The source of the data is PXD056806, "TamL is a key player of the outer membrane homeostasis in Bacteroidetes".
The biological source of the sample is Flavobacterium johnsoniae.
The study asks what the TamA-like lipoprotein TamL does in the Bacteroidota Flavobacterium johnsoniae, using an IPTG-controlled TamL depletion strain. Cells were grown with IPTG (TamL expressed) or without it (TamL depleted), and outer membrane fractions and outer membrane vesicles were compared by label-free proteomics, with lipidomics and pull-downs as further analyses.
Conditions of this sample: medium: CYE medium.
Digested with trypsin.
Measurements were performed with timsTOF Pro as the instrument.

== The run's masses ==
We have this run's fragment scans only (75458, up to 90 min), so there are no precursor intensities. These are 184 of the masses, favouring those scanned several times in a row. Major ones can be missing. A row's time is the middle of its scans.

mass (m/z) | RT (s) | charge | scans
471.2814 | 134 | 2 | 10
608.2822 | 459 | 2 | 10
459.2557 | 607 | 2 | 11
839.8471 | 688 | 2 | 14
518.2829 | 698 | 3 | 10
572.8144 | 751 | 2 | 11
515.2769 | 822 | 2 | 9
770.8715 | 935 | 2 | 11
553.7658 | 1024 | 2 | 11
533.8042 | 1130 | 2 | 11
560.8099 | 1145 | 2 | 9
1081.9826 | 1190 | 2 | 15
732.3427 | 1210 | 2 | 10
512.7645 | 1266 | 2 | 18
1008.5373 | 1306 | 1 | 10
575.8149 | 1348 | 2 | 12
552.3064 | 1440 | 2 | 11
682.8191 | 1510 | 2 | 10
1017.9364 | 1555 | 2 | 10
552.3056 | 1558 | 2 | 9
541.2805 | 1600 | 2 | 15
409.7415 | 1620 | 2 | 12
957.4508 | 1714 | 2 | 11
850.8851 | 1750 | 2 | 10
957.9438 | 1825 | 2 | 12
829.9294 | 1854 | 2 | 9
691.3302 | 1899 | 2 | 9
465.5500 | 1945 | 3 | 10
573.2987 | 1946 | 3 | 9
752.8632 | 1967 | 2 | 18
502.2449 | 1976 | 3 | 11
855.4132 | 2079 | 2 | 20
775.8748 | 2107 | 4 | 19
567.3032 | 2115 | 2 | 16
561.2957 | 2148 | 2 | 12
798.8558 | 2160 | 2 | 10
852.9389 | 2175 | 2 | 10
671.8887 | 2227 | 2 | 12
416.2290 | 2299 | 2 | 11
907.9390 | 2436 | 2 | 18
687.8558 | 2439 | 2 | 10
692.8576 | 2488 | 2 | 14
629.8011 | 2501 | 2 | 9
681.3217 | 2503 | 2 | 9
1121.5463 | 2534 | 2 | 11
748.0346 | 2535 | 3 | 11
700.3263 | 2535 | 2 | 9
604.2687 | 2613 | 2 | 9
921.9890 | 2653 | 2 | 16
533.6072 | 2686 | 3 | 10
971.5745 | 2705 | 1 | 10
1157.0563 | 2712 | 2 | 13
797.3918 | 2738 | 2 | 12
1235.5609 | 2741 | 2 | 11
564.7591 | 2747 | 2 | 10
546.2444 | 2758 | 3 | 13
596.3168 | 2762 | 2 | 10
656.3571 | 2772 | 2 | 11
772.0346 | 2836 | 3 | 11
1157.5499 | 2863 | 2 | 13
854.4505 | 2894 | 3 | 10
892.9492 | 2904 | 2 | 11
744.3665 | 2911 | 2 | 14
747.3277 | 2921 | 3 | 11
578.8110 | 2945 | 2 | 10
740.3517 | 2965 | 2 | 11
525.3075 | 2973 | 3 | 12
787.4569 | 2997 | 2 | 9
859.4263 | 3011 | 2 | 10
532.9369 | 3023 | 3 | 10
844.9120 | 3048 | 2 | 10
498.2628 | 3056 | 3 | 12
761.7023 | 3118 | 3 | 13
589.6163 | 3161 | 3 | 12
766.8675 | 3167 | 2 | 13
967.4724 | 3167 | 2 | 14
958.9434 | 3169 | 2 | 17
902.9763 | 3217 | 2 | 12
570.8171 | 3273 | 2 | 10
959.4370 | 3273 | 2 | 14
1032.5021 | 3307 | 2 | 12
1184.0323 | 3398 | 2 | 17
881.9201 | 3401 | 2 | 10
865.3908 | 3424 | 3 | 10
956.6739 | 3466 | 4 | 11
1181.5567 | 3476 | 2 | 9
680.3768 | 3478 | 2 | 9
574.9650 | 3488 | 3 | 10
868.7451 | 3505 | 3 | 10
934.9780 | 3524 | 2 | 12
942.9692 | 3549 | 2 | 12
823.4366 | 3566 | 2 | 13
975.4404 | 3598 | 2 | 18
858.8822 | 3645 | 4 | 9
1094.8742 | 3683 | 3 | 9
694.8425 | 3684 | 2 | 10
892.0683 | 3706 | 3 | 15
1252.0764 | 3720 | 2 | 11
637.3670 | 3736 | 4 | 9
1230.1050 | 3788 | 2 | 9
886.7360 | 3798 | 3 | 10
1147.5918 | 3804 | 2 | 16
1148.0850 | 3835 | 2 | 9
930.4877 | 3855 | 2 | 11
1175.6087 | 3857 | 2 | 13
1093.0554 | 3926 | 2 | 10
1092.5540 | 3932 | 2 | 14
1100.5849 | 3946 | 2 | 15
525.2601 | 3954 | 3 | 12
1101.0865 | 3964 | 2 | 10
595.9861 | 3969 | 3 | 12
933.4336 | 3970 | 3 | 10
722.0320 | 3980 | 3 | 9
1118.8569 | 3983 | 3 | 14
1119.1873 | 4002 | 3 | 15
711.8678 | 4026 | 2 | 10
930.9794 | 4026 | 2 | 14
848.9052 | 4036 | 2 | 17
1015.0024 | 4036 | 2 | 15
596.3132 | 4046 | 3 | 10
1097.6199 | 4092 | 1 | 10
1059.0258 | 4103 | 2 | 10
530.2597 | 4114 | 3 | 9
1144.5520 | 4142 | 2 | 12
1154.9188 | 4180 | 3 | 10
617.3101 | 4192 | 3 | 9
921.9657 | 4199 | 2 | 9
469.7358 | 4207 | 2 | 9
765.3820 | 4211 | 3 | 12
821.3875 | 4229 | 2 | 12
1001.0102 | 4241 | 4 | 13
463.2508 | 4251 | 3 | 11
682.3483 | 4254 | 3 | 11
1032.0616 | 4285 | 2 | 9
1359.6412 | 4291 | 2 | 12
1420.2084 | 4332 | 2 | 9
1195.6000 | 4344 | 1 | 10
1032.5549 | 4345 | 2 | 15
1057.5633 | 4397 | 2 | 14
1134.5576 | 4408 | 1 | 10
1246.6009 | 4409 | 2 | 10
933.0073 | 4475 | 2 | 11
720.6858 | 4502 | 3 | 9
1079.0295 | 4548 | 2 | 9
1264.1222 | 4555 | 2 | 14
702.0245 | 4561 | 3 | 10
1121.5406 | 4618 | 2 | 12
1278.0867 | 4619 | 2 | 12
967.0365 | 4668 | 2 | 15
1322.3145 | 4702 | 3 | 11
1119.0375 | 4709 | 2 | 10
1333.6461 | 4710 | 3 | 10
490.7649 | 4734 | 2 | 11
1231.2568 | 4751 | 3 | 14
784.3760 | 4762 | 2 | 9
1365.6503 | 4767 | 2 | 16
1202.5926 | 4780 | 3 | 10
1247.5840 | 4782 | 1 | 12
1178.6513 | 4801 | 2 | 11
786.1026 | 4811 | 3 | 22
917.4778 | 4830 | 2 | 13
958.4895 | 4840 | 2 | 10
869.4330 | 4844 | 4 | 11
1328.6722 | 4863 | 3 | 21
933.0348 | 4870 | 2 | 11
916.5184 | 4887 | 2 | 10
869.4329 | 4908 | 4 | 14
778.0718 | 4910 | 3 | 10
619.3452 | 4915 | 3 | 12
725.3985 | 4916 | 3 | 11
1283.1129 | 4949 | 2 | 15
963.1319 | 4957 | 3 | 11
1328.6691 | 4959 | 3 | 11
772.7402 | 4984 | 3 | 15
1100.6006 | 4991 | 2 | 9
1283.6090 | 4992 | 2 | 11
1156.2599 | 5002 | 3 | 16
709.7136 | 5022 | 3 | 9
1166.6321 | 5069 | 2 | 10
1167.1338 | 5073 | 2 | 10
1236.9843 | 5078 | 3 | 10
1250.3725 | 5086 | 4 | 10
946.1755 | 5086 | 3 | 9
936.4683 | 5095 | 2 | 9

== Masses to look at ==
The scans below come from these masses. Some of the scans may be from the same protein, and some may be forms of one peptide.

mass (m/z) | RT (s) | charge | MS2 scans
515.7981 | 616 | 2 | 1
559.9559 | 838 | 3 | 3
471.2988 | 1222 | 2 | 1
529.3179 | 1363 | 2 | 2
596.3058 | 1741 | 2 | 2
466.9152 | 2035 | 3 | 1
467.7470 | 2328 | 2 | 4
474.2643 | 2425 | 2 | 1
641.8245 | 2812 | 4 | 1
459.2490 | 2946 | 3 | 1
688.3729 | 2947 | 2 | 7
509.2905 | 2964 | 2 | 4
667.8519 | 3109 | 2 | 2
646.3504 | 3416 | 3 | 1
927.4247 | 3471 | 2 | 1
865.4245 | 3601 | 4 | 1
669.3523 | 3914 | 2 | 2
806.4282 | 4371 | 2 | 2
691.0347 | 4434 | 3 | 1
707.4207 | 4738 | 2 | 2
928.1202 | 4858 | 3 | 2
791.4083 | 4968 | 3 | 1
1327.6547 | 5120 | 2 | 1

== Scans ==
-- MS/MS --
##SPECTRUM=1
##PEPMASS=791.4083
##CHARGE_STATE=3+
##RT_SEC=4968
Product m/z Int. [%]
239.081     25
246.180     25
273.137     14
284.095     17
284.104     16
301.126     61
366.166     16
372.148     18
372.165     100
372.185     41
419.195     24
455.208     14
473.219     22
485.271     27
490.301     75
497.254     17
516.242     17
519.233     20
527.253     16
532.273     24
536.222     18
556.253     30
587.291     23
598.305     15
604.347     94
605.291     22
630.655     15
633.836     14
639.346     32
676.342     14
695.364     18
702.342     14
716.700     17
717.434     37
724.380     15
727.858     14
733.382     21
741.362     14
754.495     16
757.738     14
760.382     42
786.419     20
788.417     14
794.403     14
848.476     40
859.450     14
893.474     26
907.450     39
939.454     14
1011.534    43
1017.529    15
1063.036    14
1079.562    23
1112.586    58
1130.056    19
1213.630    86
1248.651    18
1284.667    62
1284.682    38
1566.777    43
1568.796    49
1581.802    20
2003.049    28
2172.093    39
What each peak is:
y5 532.27
y7 760.38
y8 907.45
y11 1248.65
y14++ 794.40
y16++ 893.47
y19 2172.09
y20++ 1130.06
b9++ 497.25
b13++ 733.38
y7-NH3++ 372.19
b13-H2O++ 724.38
Top candidate: ISEEQVVAHMLN[+0.9840]IFVEAQEGK (leaning) or ISEEQVVAHMLNIFVEAQEGK as its M+1 isotope (doubtful)
The extra dalton could be deamidation or an isotope peak.

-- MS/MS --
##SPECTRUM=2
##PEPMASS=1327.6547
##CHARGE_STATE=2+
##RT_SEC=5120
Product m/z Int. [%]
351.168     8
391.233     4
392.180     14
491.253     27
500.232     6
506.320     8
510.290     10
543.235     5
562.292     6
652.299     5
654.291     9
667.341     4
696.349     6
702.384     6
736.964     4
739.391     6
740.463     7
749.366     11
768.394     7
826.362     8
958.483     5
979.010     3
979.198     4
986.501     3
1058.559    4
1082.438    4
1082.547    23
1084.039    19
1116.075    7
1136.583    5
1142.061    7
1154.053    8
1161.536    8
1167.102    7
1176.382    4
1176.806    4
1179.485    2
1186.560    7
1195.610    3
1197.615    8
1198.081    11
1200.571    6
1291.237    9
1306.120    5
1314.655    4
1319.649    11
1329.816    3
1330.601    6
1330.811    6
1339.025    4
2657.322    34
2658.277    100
What each peak is:
y3 391.23
y5 667.34
y10 1136.58
y21++ 1082.55
b3 392.18
b4 491.25
b9 986.50
b13 1314.66
Top candidate: DYLVPIVADAEAGFGGNLNAFELMK (fairly confident)

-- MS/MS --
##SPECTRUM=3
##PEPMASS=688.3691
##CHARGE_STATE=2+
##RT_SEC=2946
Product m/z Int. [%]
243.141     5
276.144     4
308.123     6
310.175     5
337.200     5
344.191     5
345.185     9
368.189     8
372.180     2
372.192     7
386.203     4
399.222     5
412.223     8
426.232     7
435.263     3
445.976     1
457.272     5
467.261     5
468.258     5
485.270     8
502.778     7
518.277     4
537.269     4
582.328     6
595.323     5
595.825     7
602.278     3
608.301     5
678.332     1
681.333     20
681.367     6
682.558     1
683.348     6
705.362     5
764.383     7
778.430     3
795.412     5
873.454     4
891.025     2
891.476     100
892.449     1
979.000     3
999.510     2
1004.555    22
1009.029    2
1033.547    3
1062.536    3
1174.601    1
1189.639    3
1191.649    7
What each peak is:
y4 518.28
y5 681.33
y7 891.48
y8 1004.56
y8++ 502.78
y10 1189.64
y10++ 595.32
b4 372.19
b5 485.27
b6 582.33
y3-H2O 337.20
b5-H2O 467.26
a4 344.19
internal PIYY 537.27
y10++ isotope 595.83
Top candidate: SVGQLPIYYAHK (confident)

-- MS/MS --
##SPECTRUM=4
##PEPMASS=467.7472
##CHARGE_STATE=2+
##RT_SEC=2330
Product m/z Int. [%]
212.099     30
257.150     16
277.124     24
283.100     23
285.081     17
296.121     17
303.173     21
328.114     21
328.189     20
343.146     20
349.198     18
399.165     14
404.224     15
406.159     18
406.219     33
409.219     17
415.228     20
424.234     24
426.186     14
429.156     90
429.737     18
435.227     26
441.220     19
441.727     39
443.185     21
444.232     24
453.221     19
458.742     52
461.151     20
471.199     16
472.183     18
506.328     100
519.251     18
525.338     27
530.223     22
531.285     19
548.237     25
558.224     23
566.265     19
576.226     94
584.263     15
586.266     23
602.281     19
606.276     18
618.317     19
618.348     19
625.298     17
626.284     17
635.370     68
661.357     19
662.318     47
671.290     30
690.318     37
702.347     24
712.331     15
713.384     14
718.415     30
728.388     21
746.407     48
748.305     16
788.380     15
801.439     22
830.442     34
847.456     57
What each peak is:
y4 506.33
y5 635.37
y6 718.42
y7 847.46
y7++ 424.23
b4 429.16
b5 576.23
b7 788.38
y5-NH3 618.35
y7-NH3 830.44
y7-H2O++ 415.23
b5-H2O 558.22
b6-H2O 671.29
precursor-H2O++ 458.74
Top candidate: SET[-18.0106]EFLVK (leaning) or S[-18.0106]ETEFLVK (doubtful) or SE[-18.0106]TEFLVK (doubtful)
The site of the modification is ambiguous.

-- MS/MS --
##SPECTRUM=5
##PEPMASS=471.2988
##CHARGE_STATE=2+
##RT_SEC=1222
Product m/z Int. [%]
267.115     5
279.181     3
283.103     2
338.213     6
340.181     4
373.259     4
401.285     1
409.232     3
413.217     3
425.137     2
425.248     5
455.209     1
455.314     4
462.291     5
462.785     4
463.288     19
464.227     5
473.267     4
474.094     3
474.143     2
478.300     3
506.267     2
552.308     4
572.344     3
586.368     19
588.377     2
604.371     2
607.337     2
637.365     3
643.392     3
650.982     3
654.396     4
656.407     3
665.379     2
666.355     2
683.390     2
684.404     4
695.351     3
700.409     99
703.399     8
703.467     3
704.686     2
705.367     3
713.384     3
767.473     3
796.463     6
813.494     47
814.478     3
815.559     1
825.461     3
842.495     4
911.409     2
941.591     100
What each peak is:
y3 401.29
y5 586.37
y6 700.41
y7 813.49
b6 654.40
b7 767.47
y6-NH3 683.39
y7-NH3 796.46
b3-H2O 338.21
b6-NH3 637.37
precursor-H2O++ 462.29
precursor-NH3++ 462.79
precursor 941.59
internal INNA 413.22
Top candidate: KINNALLR (confident)

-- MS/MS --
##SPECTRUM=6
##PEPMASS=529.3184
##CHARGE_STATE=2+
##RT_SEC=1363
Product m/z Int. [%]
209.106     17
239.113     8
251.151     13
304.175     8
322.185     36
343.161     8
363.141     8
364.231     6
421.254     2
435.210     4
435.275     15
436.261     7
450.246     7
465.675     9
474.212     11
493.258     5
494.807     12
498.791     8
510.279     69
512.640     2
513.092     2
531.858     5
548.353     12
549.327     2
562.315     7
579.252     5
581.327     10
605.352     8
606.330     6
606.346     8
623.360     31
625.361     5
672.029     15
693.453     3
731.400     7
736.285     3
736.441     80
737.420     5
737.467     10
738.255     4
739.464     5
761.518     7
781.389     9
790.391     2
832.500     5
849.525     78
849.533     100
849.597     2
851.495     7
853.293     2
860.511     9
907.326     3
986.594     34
What each peak is:
y4 510.28
y5 623.36
y6 736.44
y7 849.53
y8 986.59
b2 209.11
b3 322.19
b4 435.28
b5 548.35
y4-NH3 493.26
y5-H2O 605.35
y5-NH3 606.33
y7-NH3 832.50
b3-H2O 304.18
internal TH 239.11
internal HL 251.15
Top candidate: AHLILPTHR (confident)

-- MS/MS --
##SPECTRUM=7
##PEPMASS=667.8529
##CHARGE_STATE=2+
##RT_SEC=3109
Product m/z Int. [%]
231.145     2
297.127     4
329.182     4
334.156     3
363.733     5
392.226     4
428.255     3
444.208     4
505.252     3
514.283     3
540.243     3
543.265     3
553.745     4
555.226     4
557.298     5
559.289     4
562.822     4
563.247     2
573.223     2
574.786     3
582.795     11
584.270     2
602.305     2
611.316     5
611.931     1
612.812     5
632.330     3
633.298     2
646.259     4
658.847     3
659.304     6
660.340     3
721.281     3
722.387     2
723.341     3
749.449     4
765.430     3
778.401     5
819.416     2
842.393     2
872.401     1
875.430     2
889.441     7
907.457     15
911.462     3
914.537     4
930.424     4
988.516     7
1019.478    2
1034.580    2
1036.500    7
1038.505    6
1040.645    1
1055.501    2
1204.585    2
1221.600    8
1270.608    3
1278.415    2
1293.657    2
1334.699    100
What each peak is:
y7 778.40
y8 907.46
y9 1036.50
y10++ 582.80
y11 1221.60
y11++ 611.32
b4 428.26
b5 557.30
b8 889.44
b9 988.52
b10++ 559.29
y3-H2O 329.18
y9-NH3 1019.48
y11-NH3 1204.59
y11-H2O++ 602.31
b8-NH3 872.40
precursor-H2O++ 658.85
precursor 1334.70
internal GKEE 444.21
Top candidate: IGKEEGFQVEAK (confident)

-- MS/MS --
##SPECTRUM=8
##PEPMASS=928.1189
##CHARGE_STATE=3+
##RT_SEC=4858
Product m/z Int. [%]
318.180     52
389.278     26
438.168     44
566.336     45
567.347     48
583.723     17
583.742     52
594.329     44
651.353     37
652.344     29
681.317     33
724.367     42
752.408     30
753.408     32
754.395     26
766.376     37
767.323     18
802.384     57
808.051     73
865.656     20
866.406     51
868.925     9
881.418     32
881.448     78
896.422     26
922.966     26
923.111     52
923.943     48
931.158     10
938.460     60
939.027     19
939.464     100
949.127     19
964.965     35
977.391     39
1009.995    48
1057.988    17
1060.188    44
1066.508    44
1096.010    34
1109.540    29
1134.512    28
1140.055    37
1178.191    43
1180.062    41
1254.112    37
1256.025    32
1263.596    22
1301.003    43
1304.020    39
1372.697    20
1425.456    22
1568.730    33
What each peak is:
y6 752.41
y7 881.45
y8 938.46
y21++ 1180.06
b5 594.33
b6 651.35
b7 766.38
b15++ 866.41
b19++ 1066.51
b20++ 1140.06
b22++ 1254.11
b19-NH3++ 1057.99
a5 566.34
internal FGL 318.18
Top candidate: LYFGLGDQHPMTLEEIGETFDLTR (fairly confident)

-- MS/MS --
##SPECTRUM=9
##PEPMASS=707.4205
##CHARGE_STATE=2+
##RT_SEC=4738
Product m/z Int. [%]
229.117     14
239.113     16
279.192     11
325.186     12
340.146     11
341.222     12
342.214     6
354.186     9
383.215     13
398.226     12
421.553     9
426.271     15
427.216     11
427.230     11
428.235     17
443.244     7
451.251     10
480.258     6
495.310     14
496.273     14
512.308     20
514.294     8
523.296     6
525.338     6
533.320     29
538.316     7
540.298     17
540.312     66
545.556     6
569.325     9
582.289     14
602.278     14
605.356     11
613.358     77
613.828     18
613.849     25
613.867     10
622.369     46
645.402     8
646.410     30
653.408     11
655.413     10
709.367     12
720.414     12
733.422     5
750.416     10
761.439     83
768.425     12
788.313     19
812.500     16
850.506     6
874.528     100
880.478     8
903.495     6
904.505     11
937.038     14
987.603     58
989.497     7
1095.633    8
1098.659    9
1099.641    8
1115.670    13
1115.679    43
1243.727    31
What each peak is:
y5 533.32
y6 646.41
y7 761.44
y8 874.53
y9 987.60
y10 1115.67
y11 1243.73
y11++ 622.37
b4 427.23
b5 540.31
b6 653.41
b7 768.43
b10 1095.63
y10-NH3 1098.66
y11-H2O++ 613.36
y11-NH3++ 613.85
b5-NH3 523.30
b7-H2O 750.42
internal ID 229.12
Top candidate: AVQQLIDLLTATK (confident)

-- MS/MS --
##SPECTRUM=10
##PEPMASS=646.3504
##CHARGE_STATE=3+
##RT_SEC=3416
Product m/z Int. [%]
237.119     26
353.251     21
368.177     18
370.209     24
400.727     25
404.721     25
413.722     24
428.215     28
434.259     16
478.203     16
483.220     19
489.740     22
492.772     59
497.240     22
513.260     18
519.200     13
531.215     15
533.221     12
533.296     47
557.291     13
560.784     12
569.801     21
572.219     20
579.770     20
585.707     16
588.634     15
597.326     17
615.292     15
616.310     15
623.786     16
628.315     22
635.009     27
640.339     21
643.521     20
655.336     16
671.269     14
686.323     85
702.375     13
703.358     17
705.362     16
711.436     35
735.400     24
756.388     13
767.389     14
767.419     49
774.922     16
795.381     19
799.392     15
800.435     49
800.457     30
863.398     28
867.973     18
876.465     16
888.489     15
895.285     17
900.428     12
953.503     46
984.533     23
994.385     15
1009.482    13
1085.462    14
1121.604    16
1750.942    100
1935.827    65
What each peak is:
y5 533.30
y8 800.46
y8++ 400.73
y10 984.53
y10++ 492.77
y15++ 774.92
y17 1750.94
b9 953.50
y12-H2O++ 597.33
b11-NH3++ 560.78
precursor-H2O+++ 640.34
Top candidate: SVTTLSHQVPSPGLLSDAK (fairly confident)

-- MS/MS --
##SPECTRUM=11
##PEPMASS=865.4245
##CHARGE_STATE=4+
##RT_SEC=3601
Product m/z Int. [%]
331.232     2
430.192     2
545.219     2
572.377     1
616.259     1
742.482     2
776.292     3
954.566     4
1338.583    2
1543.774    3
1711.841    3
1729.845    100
What each peak is: none made
Top candidate: not identified

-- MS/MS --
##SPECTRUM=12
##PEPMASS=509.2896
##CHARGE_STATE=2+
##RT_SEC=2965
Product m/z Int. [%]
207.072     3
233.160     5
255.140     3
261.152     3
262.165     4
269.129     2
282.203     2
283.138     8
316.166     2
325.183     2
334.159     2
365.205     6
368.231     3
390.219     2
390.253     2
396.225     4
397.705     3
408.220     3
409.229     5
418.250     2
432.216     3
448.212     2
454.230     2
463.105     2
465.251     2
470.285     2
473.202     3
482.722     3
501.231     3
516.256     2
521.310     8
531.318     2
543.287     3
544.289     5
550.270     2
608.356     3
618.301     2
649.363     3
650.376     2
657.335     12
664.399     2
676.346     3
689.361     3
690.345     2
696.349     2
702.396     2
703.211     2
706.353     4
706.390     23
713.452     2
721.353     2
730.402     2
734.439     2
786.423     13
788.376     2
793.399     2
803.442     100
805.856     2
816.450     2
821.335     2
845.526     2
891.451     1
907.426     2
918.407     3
What each peak is:
y2 261.15
y3 408.22
y4 521.31
y5 649.36
y5++ 325.18
y6 706.39
y7 803.44
y6-NH3 689.36
y7-NH3 786.42
internal PGQ 283.14
internal PGQIF 543.29
internal PGQIFN 657.34
Top candidate: TLPGQIFNK (confident)

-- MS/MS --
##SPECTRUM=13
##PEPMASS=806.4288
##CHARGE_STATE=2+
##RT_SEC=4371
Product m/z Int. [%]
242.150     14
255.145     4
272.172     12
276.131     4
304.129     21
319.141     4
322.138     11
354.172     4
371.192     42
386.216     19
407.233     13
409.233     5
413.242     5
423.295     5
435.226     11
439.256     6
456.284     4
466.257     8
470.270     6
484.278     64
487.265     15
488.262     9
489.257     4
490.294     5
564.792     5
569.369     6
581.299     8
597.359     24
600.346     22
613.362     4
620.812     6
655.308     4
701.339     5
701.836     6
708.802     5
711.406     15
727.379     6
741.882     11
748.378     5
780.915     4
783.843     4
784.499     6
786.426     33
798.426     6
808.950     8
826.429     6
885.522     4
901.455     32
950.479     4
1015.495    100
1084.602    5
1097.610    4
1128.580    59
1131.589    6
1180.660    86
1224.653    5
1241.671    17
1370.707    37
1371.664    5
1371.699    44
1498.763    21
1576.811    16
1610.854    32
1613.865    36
What each peak is:
y2 272.17
y3 386.22
y4 487.27
y5 600.35
y6 786.43
y7 901.46
y8 1015.50
y9 1128.58
y9++ 564.79
y10 1241.67
y11 1370.71
y12 1498.76
b2 242.15
b3 371.19
b4 484.28
b5 597.36
b6 711.41
b7 826.43
y2-NH3 255.15
a4 456.28
a5 569.37
y11 isotope 1371.70
Top candidate: IQELINDWITNPR (confident)

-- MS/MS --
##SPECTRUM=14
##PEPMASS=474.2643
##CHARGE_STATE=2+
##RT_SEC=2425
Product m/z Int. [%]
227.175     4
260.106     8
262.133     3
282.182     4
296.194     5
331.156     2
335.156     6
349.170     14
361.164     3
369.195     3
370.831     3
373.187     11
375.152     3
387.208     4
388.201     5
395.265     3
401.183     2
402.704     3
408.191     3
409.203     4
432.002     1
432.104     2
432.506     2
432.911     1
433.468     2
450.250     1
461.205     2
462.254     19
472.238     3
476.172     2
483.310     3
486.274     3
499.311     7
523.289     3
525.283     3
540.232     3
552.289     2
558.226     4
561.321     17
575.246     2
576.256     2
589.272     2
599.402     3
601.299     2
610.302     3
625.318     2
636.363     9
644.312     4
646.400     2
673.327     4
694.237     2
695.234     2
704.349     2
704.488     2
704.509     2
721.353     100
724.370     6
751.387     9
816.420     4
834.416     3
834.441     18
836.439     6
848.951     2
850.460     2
What each peak is:
y3 349.17
y4 462.25
y5 561.32
y6 721.35
y7 834.44
b2 227.18
b3 387.21
b4 486.27
y3-H2O 331.16
y7-H2O 816.42
y7-NH3++ 409.20
b3-H2O 369.20
internal C[+57.0215]V 260.11
internal IC[+57.0215]V 373.19
Top candidate: LIC[+57.0215]VISDK (confident)

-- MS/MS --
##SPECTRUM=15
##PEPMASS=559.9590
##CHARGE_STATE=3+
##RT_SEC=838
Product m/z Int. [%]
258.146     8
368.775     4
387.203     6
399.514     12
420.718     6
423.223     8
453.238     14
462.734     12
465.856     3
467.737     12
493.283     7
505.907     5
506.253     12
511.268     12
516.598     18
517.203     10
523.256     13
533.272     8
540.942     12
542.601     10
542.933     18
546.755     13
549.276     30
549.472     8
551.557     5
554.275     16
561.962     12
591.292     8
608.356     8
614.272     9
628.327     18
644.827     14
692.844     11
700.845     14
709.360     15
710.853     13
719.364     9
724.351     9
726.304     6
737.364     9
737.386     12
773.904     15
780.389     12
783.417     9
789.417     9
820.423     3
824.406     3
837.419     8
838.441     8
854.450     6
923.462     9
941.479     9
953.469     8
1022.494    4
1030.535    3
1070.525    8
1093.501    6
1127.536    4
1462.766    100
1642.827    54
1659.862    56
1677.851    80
What each peak is:
y3 423.22
y6 737.39
y7 838.44
y13 1462.77
b8++ 420.72
b9 941.48
b10 1070.53
b11 1127.54
b12++ 628.33
y2-H2O 258.15
y6-H2O 719.36
y7-H2O 820.42
y8-H2O++ 467.74
y9-NH3 1022.49
y14-NH3++ 773.90
b7-NH3 709.36
b9-H2O 923.46
b9-NH3++ 462.73
b13-H2O++ 692.84
precursor-NH3+++ 554.28
precursor 1677.85
Top candidate: NTGRPLSNTEGKFEK (fairly confident)

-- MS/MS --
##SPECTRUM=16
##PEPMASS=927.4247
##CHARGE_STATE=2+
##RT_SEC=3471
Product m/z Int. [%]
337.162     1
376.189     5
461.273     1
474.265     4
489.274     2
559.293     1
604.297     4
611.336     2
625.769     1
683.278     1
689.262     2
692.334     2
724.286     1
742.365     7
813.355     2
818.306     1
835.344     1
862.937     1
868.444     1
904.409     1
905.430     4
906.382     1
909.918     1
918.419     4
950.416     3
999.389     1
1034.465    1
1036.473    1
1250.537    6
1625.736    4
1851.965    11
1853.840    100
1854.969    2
What each peak is:
y4 474.27
y5 611.34
y6 742.37
y7 905.43
y8 1034.47
y10 1250.54
y10++ 625.77
y11++ 683.28
y13 1625.74
y13++ 813.36
b3 376.19
b4 489.27
b5 604.30
a4 461.27
precursor-H2O++ 918.42
precursor 1853.84
internal HQA 337.16
Top candidate: LDFIDSEEYMHQAQK (confident)

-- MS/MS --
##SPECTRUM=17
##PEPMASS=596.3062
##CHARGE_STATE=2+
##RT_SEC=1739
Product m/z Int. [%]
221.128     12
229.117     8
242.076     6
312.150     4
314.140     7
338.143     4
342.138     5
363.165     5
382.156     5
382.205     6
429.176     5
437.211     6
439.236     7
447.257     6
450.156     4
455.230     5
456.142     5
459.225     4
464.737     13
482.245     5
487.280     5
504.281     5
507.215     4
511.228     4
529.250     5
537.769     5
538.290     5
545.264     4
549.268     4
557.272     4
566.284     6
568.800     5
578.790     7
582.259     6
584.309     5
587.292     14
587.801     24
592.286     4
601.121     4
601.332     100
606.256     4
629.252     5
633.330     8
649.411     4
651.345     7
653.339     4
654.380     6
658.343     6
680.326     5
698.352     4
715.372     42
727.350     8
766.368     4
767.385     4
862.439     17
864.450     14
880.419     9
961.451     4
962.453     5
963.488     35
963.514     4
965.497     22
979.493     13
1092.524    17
What each peak is:
y4 447.26
y5 504.28
y6 601.33
y7 715.37
y8 862.44
y9 963.49
y9++ 482.25
y10 1092.52
b2 229.12
y6-NH3 584.31
y7-NH3 698.35
y10-H2O++ 537.77
b3-H2O 312.15
b4-H2O 459.23
b7-H2O 727.35
precursor-H2O++ 587.29
precursor-NH3++ 587.80
internal TFN 363.17
Top candidate: VETFNPGNSVK (confident)

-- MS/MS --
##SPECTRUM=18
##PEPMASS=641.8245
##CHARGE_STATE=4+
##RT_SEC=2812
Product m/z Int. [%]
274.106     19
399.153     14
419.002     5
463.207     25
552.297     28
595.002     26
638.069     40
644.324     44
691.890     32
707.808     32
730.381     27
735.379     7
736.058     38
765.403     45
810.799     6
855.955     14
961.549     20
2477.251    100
What each peak is:
y18+++ 735.38
y21 2477.25
b3 274.11
Top candidate: SGESPNPDRELIHESLRTEIER (tentative)

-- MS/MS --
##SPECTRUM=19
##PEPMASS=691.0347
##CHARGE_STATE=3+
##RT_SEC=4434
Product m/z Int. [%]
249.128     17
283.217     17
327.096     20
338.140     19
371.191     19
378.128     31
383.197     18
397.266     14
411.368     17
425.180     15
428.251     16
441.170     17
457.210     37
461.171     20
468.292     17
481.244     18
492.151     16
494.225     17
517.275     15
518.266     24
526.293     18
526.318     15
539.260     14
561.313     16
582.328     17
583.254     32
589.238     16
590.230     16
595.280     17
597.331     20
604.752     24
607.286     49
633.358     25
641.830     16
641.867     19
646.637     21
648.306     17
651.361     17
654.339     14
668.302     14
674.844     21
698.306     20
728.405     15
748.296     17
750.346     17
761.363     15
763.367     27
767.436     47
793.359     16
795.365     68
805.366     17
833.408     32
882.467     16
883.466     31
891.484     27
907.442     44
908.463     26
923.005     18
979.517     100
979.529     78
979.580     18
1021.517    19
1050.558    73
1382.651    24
What each peak is:
y4 468.29
y5 597.33
y7 767.44
y8 882.47
y9 979.52
y10 1050.56
y11++ 582.33
b3 371.19
b4 518.27
b6 795.37
b7 908.46
b8 1021.52
y10-NH3++ 517.28
internal FYN 425.18
Top candidate: LQEFYNIIAPDGIEAHIK (confident)

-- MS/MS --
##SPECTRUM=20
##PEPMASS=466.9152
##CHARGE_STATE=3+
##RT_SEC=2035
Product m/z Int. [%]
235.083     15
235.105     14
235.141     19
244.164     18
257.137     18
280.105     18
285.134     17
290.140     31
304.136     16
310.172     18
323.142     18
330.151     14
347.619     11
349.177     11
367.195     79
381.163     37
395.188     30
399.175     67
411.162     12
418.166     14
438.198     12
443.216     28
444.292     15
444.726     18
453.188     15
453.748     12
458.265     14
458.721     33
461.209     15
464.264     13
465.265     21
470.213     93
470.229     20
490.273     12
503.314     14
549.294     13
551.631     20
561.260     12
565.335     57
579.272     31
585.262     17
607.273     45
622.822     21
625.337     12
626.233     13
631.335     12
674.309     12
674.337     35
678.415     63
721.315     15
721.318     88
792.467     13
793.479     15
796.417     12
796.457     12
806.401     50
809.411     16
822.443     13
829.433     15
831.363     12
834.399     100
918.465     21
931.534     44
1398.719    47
What each peak is:
y3 367.20
y5 565.34
y6 678.42
y7 792.47
y8++ 465.27
y11++ 631.34
b2 285.13
b3 399.18
b4 470.21
b5 607.27
b5++ 304.14
b6 721.32
b7 834.40
y10-NH3++ 549.29
y11-NH3++ 622.82
b3-H2O 381.16
b4-NH3 453.19
b8-NH3++ 458.72
a2 257.14
a7 806.40
precursor 1398.72
internal HNLV 464.26
Top candidate: HFNAHNLVVYGK (confident)

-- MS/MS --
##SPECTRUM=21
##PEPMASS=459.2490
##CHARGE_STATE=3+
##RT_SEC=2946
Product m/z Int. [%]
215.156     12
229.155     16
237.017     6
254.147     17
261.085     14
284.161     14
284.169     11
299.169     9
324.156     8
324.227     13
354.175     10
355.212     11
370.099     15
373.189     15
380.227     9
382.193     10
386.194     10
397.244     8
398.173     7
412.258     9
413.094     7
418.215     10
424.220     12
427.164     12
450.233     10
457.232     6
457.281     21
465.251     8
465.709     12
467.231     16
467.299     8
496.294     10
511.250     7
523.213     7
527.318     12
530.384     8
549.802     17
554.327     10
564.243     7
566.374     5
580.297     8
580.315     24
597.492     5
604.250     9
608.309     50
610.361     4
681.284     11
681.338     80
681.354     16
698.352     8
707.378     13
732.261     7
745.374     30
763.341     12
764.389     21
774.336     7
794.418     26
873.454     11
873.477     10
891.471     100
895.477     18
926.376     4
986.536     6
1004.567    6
The same neutral mass as scan 3, at another charge and at about the same time. Recurring here: scan 3's y5, y7 and y8.
What each peak is:
y2 284.17
y3 355.21
y5 681.34
y6 794.42
y7 891.47
y8 1004.57
b4-H2O 354.18
internal GQL 299.17
internal LPI 324.23
internal YYA 398.17
internal PIYYA 608.31
Top candidate: SVGQLPIYYAHK (confident)

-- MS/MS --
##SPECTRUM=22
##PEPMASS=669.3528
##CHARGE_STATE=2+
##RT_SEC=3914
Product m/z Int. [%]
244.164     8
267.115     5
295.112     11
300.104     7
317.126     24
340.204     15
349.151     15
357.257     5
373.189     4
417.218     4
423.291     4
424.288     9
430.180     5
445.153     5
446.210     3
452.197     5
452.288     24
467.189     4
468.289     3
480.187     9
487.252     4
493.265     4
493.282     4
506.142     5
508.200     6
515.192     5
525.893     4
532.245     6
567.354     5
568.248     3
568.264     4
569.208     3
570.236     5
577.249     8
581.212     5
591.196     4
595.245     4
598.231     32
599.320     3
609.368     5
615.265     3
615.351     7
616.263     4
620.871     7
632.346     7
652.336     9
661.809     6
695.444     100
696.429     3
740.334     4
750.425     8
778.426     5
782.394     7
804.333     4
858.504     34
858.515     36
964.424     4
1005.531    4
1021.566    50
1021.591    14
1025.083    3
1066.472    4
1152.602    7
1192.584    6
What each peak is:
y2 244.16
y6 695.44
y7 858.50
y8 1021.57
y9 1152.60
b3 317.13
b4 480.19
b3-NH3 300.10
b8-NH3 964.42
a4 452.20
internal MY-CO 267.12
internal MY 295.11
internal PIQI 452.29
Top candidate: GQMYYPIQIPK (confident)

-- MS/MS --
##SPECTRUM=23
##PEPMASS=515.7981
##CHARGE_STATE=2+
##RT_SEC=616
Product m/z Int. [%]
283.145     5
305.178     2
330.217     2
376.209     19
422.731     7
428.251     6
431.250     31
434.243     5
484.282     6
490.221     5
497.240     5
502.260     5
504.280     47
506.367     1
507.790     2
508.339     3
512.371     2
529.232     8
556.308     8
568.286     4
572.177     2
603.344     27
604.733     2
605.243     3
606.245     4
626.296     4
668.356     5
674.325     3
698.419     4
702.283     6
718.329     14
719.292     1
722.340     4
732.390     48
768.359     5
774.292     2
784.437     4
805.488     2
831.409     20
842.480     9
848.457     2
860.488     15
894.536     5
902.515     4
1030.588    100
What each peak is:
y3 305.18
y6 504.28
y7 603.34
y8 732.39
y9 860.49
b4 428.25
y9-H2O 842.48
precursor 1030.59
Top candidate: GIKEVAGAGTK (confident)

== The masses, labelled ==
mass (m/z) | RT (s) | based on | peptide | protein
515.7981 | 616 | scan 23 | GIKEVAGAGTK | Periplasmic beta-glucosidase (A5FE32)
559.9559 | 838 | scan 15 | NTGRPLSNTEGKFEK | Periplasmic beta-glucosidase (A5FE32)
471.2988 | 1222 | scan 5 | KINNALLR | Isocitrate lyase (A5FJ46)
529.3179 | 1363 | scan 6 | AHLILPTHR | purA
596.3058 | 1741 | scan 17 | VETFNPGNSVK | Cystathionine beta-synthase (A0A1M5U9R4)
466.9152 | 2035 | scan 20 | HFNAHNLVVYGK | Butirosin biosynthesis protein H, N-terminal (A0A1M6PZD4)
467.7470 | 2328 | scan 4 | SET[-18.0106]EFLVK (site uncertain) | Hypothetical lipoprotein (A5FEE3)
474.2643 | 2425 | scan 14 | LIC[+57.0215]VISDK | Cystathionine beta-synthase (A0A1M5U9R4)
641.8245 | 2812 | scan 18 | SGESPNPDRELIHESLRTEIER (uncertain) | rpoD, if the peptide is right
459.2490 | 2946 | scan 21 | SVGQLPIYYAHK | Periplasmic beta-glucosidase (A5FE32)
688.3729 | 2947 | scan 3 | SVGQLPIYYAHK | Periplasmic beta-glucosidase (A5FE32)
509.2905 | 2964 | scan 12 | TLPGQIFNK | Butirosin biosynthesis protein H, N-terminal (A0A1M6PZD4)
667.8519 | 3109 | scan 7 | IGKEEGFQVEAK | Hypothetical lipoprotein (A5FEE3)
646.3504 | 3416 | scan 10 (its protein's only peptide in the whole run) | SVTTLSHQVPSPGLLSDAK | histidine kinase (A5FF67) (rests on one peptide)
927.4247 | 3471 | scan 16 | LDFIDSEEYMHQAQK | purA
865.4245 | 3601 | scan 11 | unknown | -
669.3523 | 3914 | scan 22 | GQMYYPIQIPK | Butirosin biosynthesis protein H, N-terminal (A0A1M6PZD4)
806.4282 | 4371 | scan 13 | IQELINDWITNPR | Isocitrate lyase (A5FJ46)
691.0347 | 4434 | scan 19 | LQEFYNIIAPDGIEAHIK | Uncharacterized protein (A5FI83)
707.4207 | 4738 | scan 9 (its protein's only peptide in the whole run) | AVQQLIDLLTATK | Fjoh_2403 (rests on one peptide)
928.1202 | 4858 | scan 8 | LYFGLGDQHPMTLEEIGETFDLTR | rpoD
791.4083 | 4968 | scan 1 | ISEEQVVAHMLN[+0.9840]IFVEAQEGK (uncertain) | Uncharacterized protein (A5FI83), if the peptide is right
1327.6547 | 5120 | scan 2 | DYLVPIVADAEAGFGGNLNAFELMK | Isocitrate lyase (A5FJ46)

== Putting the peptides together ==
- Scans 2, 5 and 13: 3 peptides of Isocitrate lyase (Fjoh_1739, A5FJ46). These scans cover residues 8-20, 121-128 and 143-167 of its 426 residues.
- Scans 3, 15, 21 and 23: 3 peptides of Periplasmic beta-glucosidase (Fjoh_3521, A5FE32). These scans cover residues 443-453 and 600-626 of its 766 residues.
- Scans 4 and 7: 2 peptides of Hypothetical lipoprotein (Fjoh_3417, A5FEE3). These scans cover residues 80-91 and 126-133 of its 138 residues.
- Scans 6 and 16: 2 peptides of Adenylosuccinate synthetase (purA, A5FHR3). These scans cover residues 103-111 and 199-213 of its 423 residues.
- Scans 12, 20 and 22: 3 peptides of Butirosin biosynthesis protein H, N-terminal (SAMN05444388_101851, A0A1M6PZD4). These scans cover residues 61-69, 122-133 and 170-180 of its 332 residues.
- Scans 14 and 17: 2 peptides of Cystathionine beta-synthase (SAMN05444388_11363, A0A1M5U9R4). These scans cover residues 34-44 and 90-97 of its 453 residues.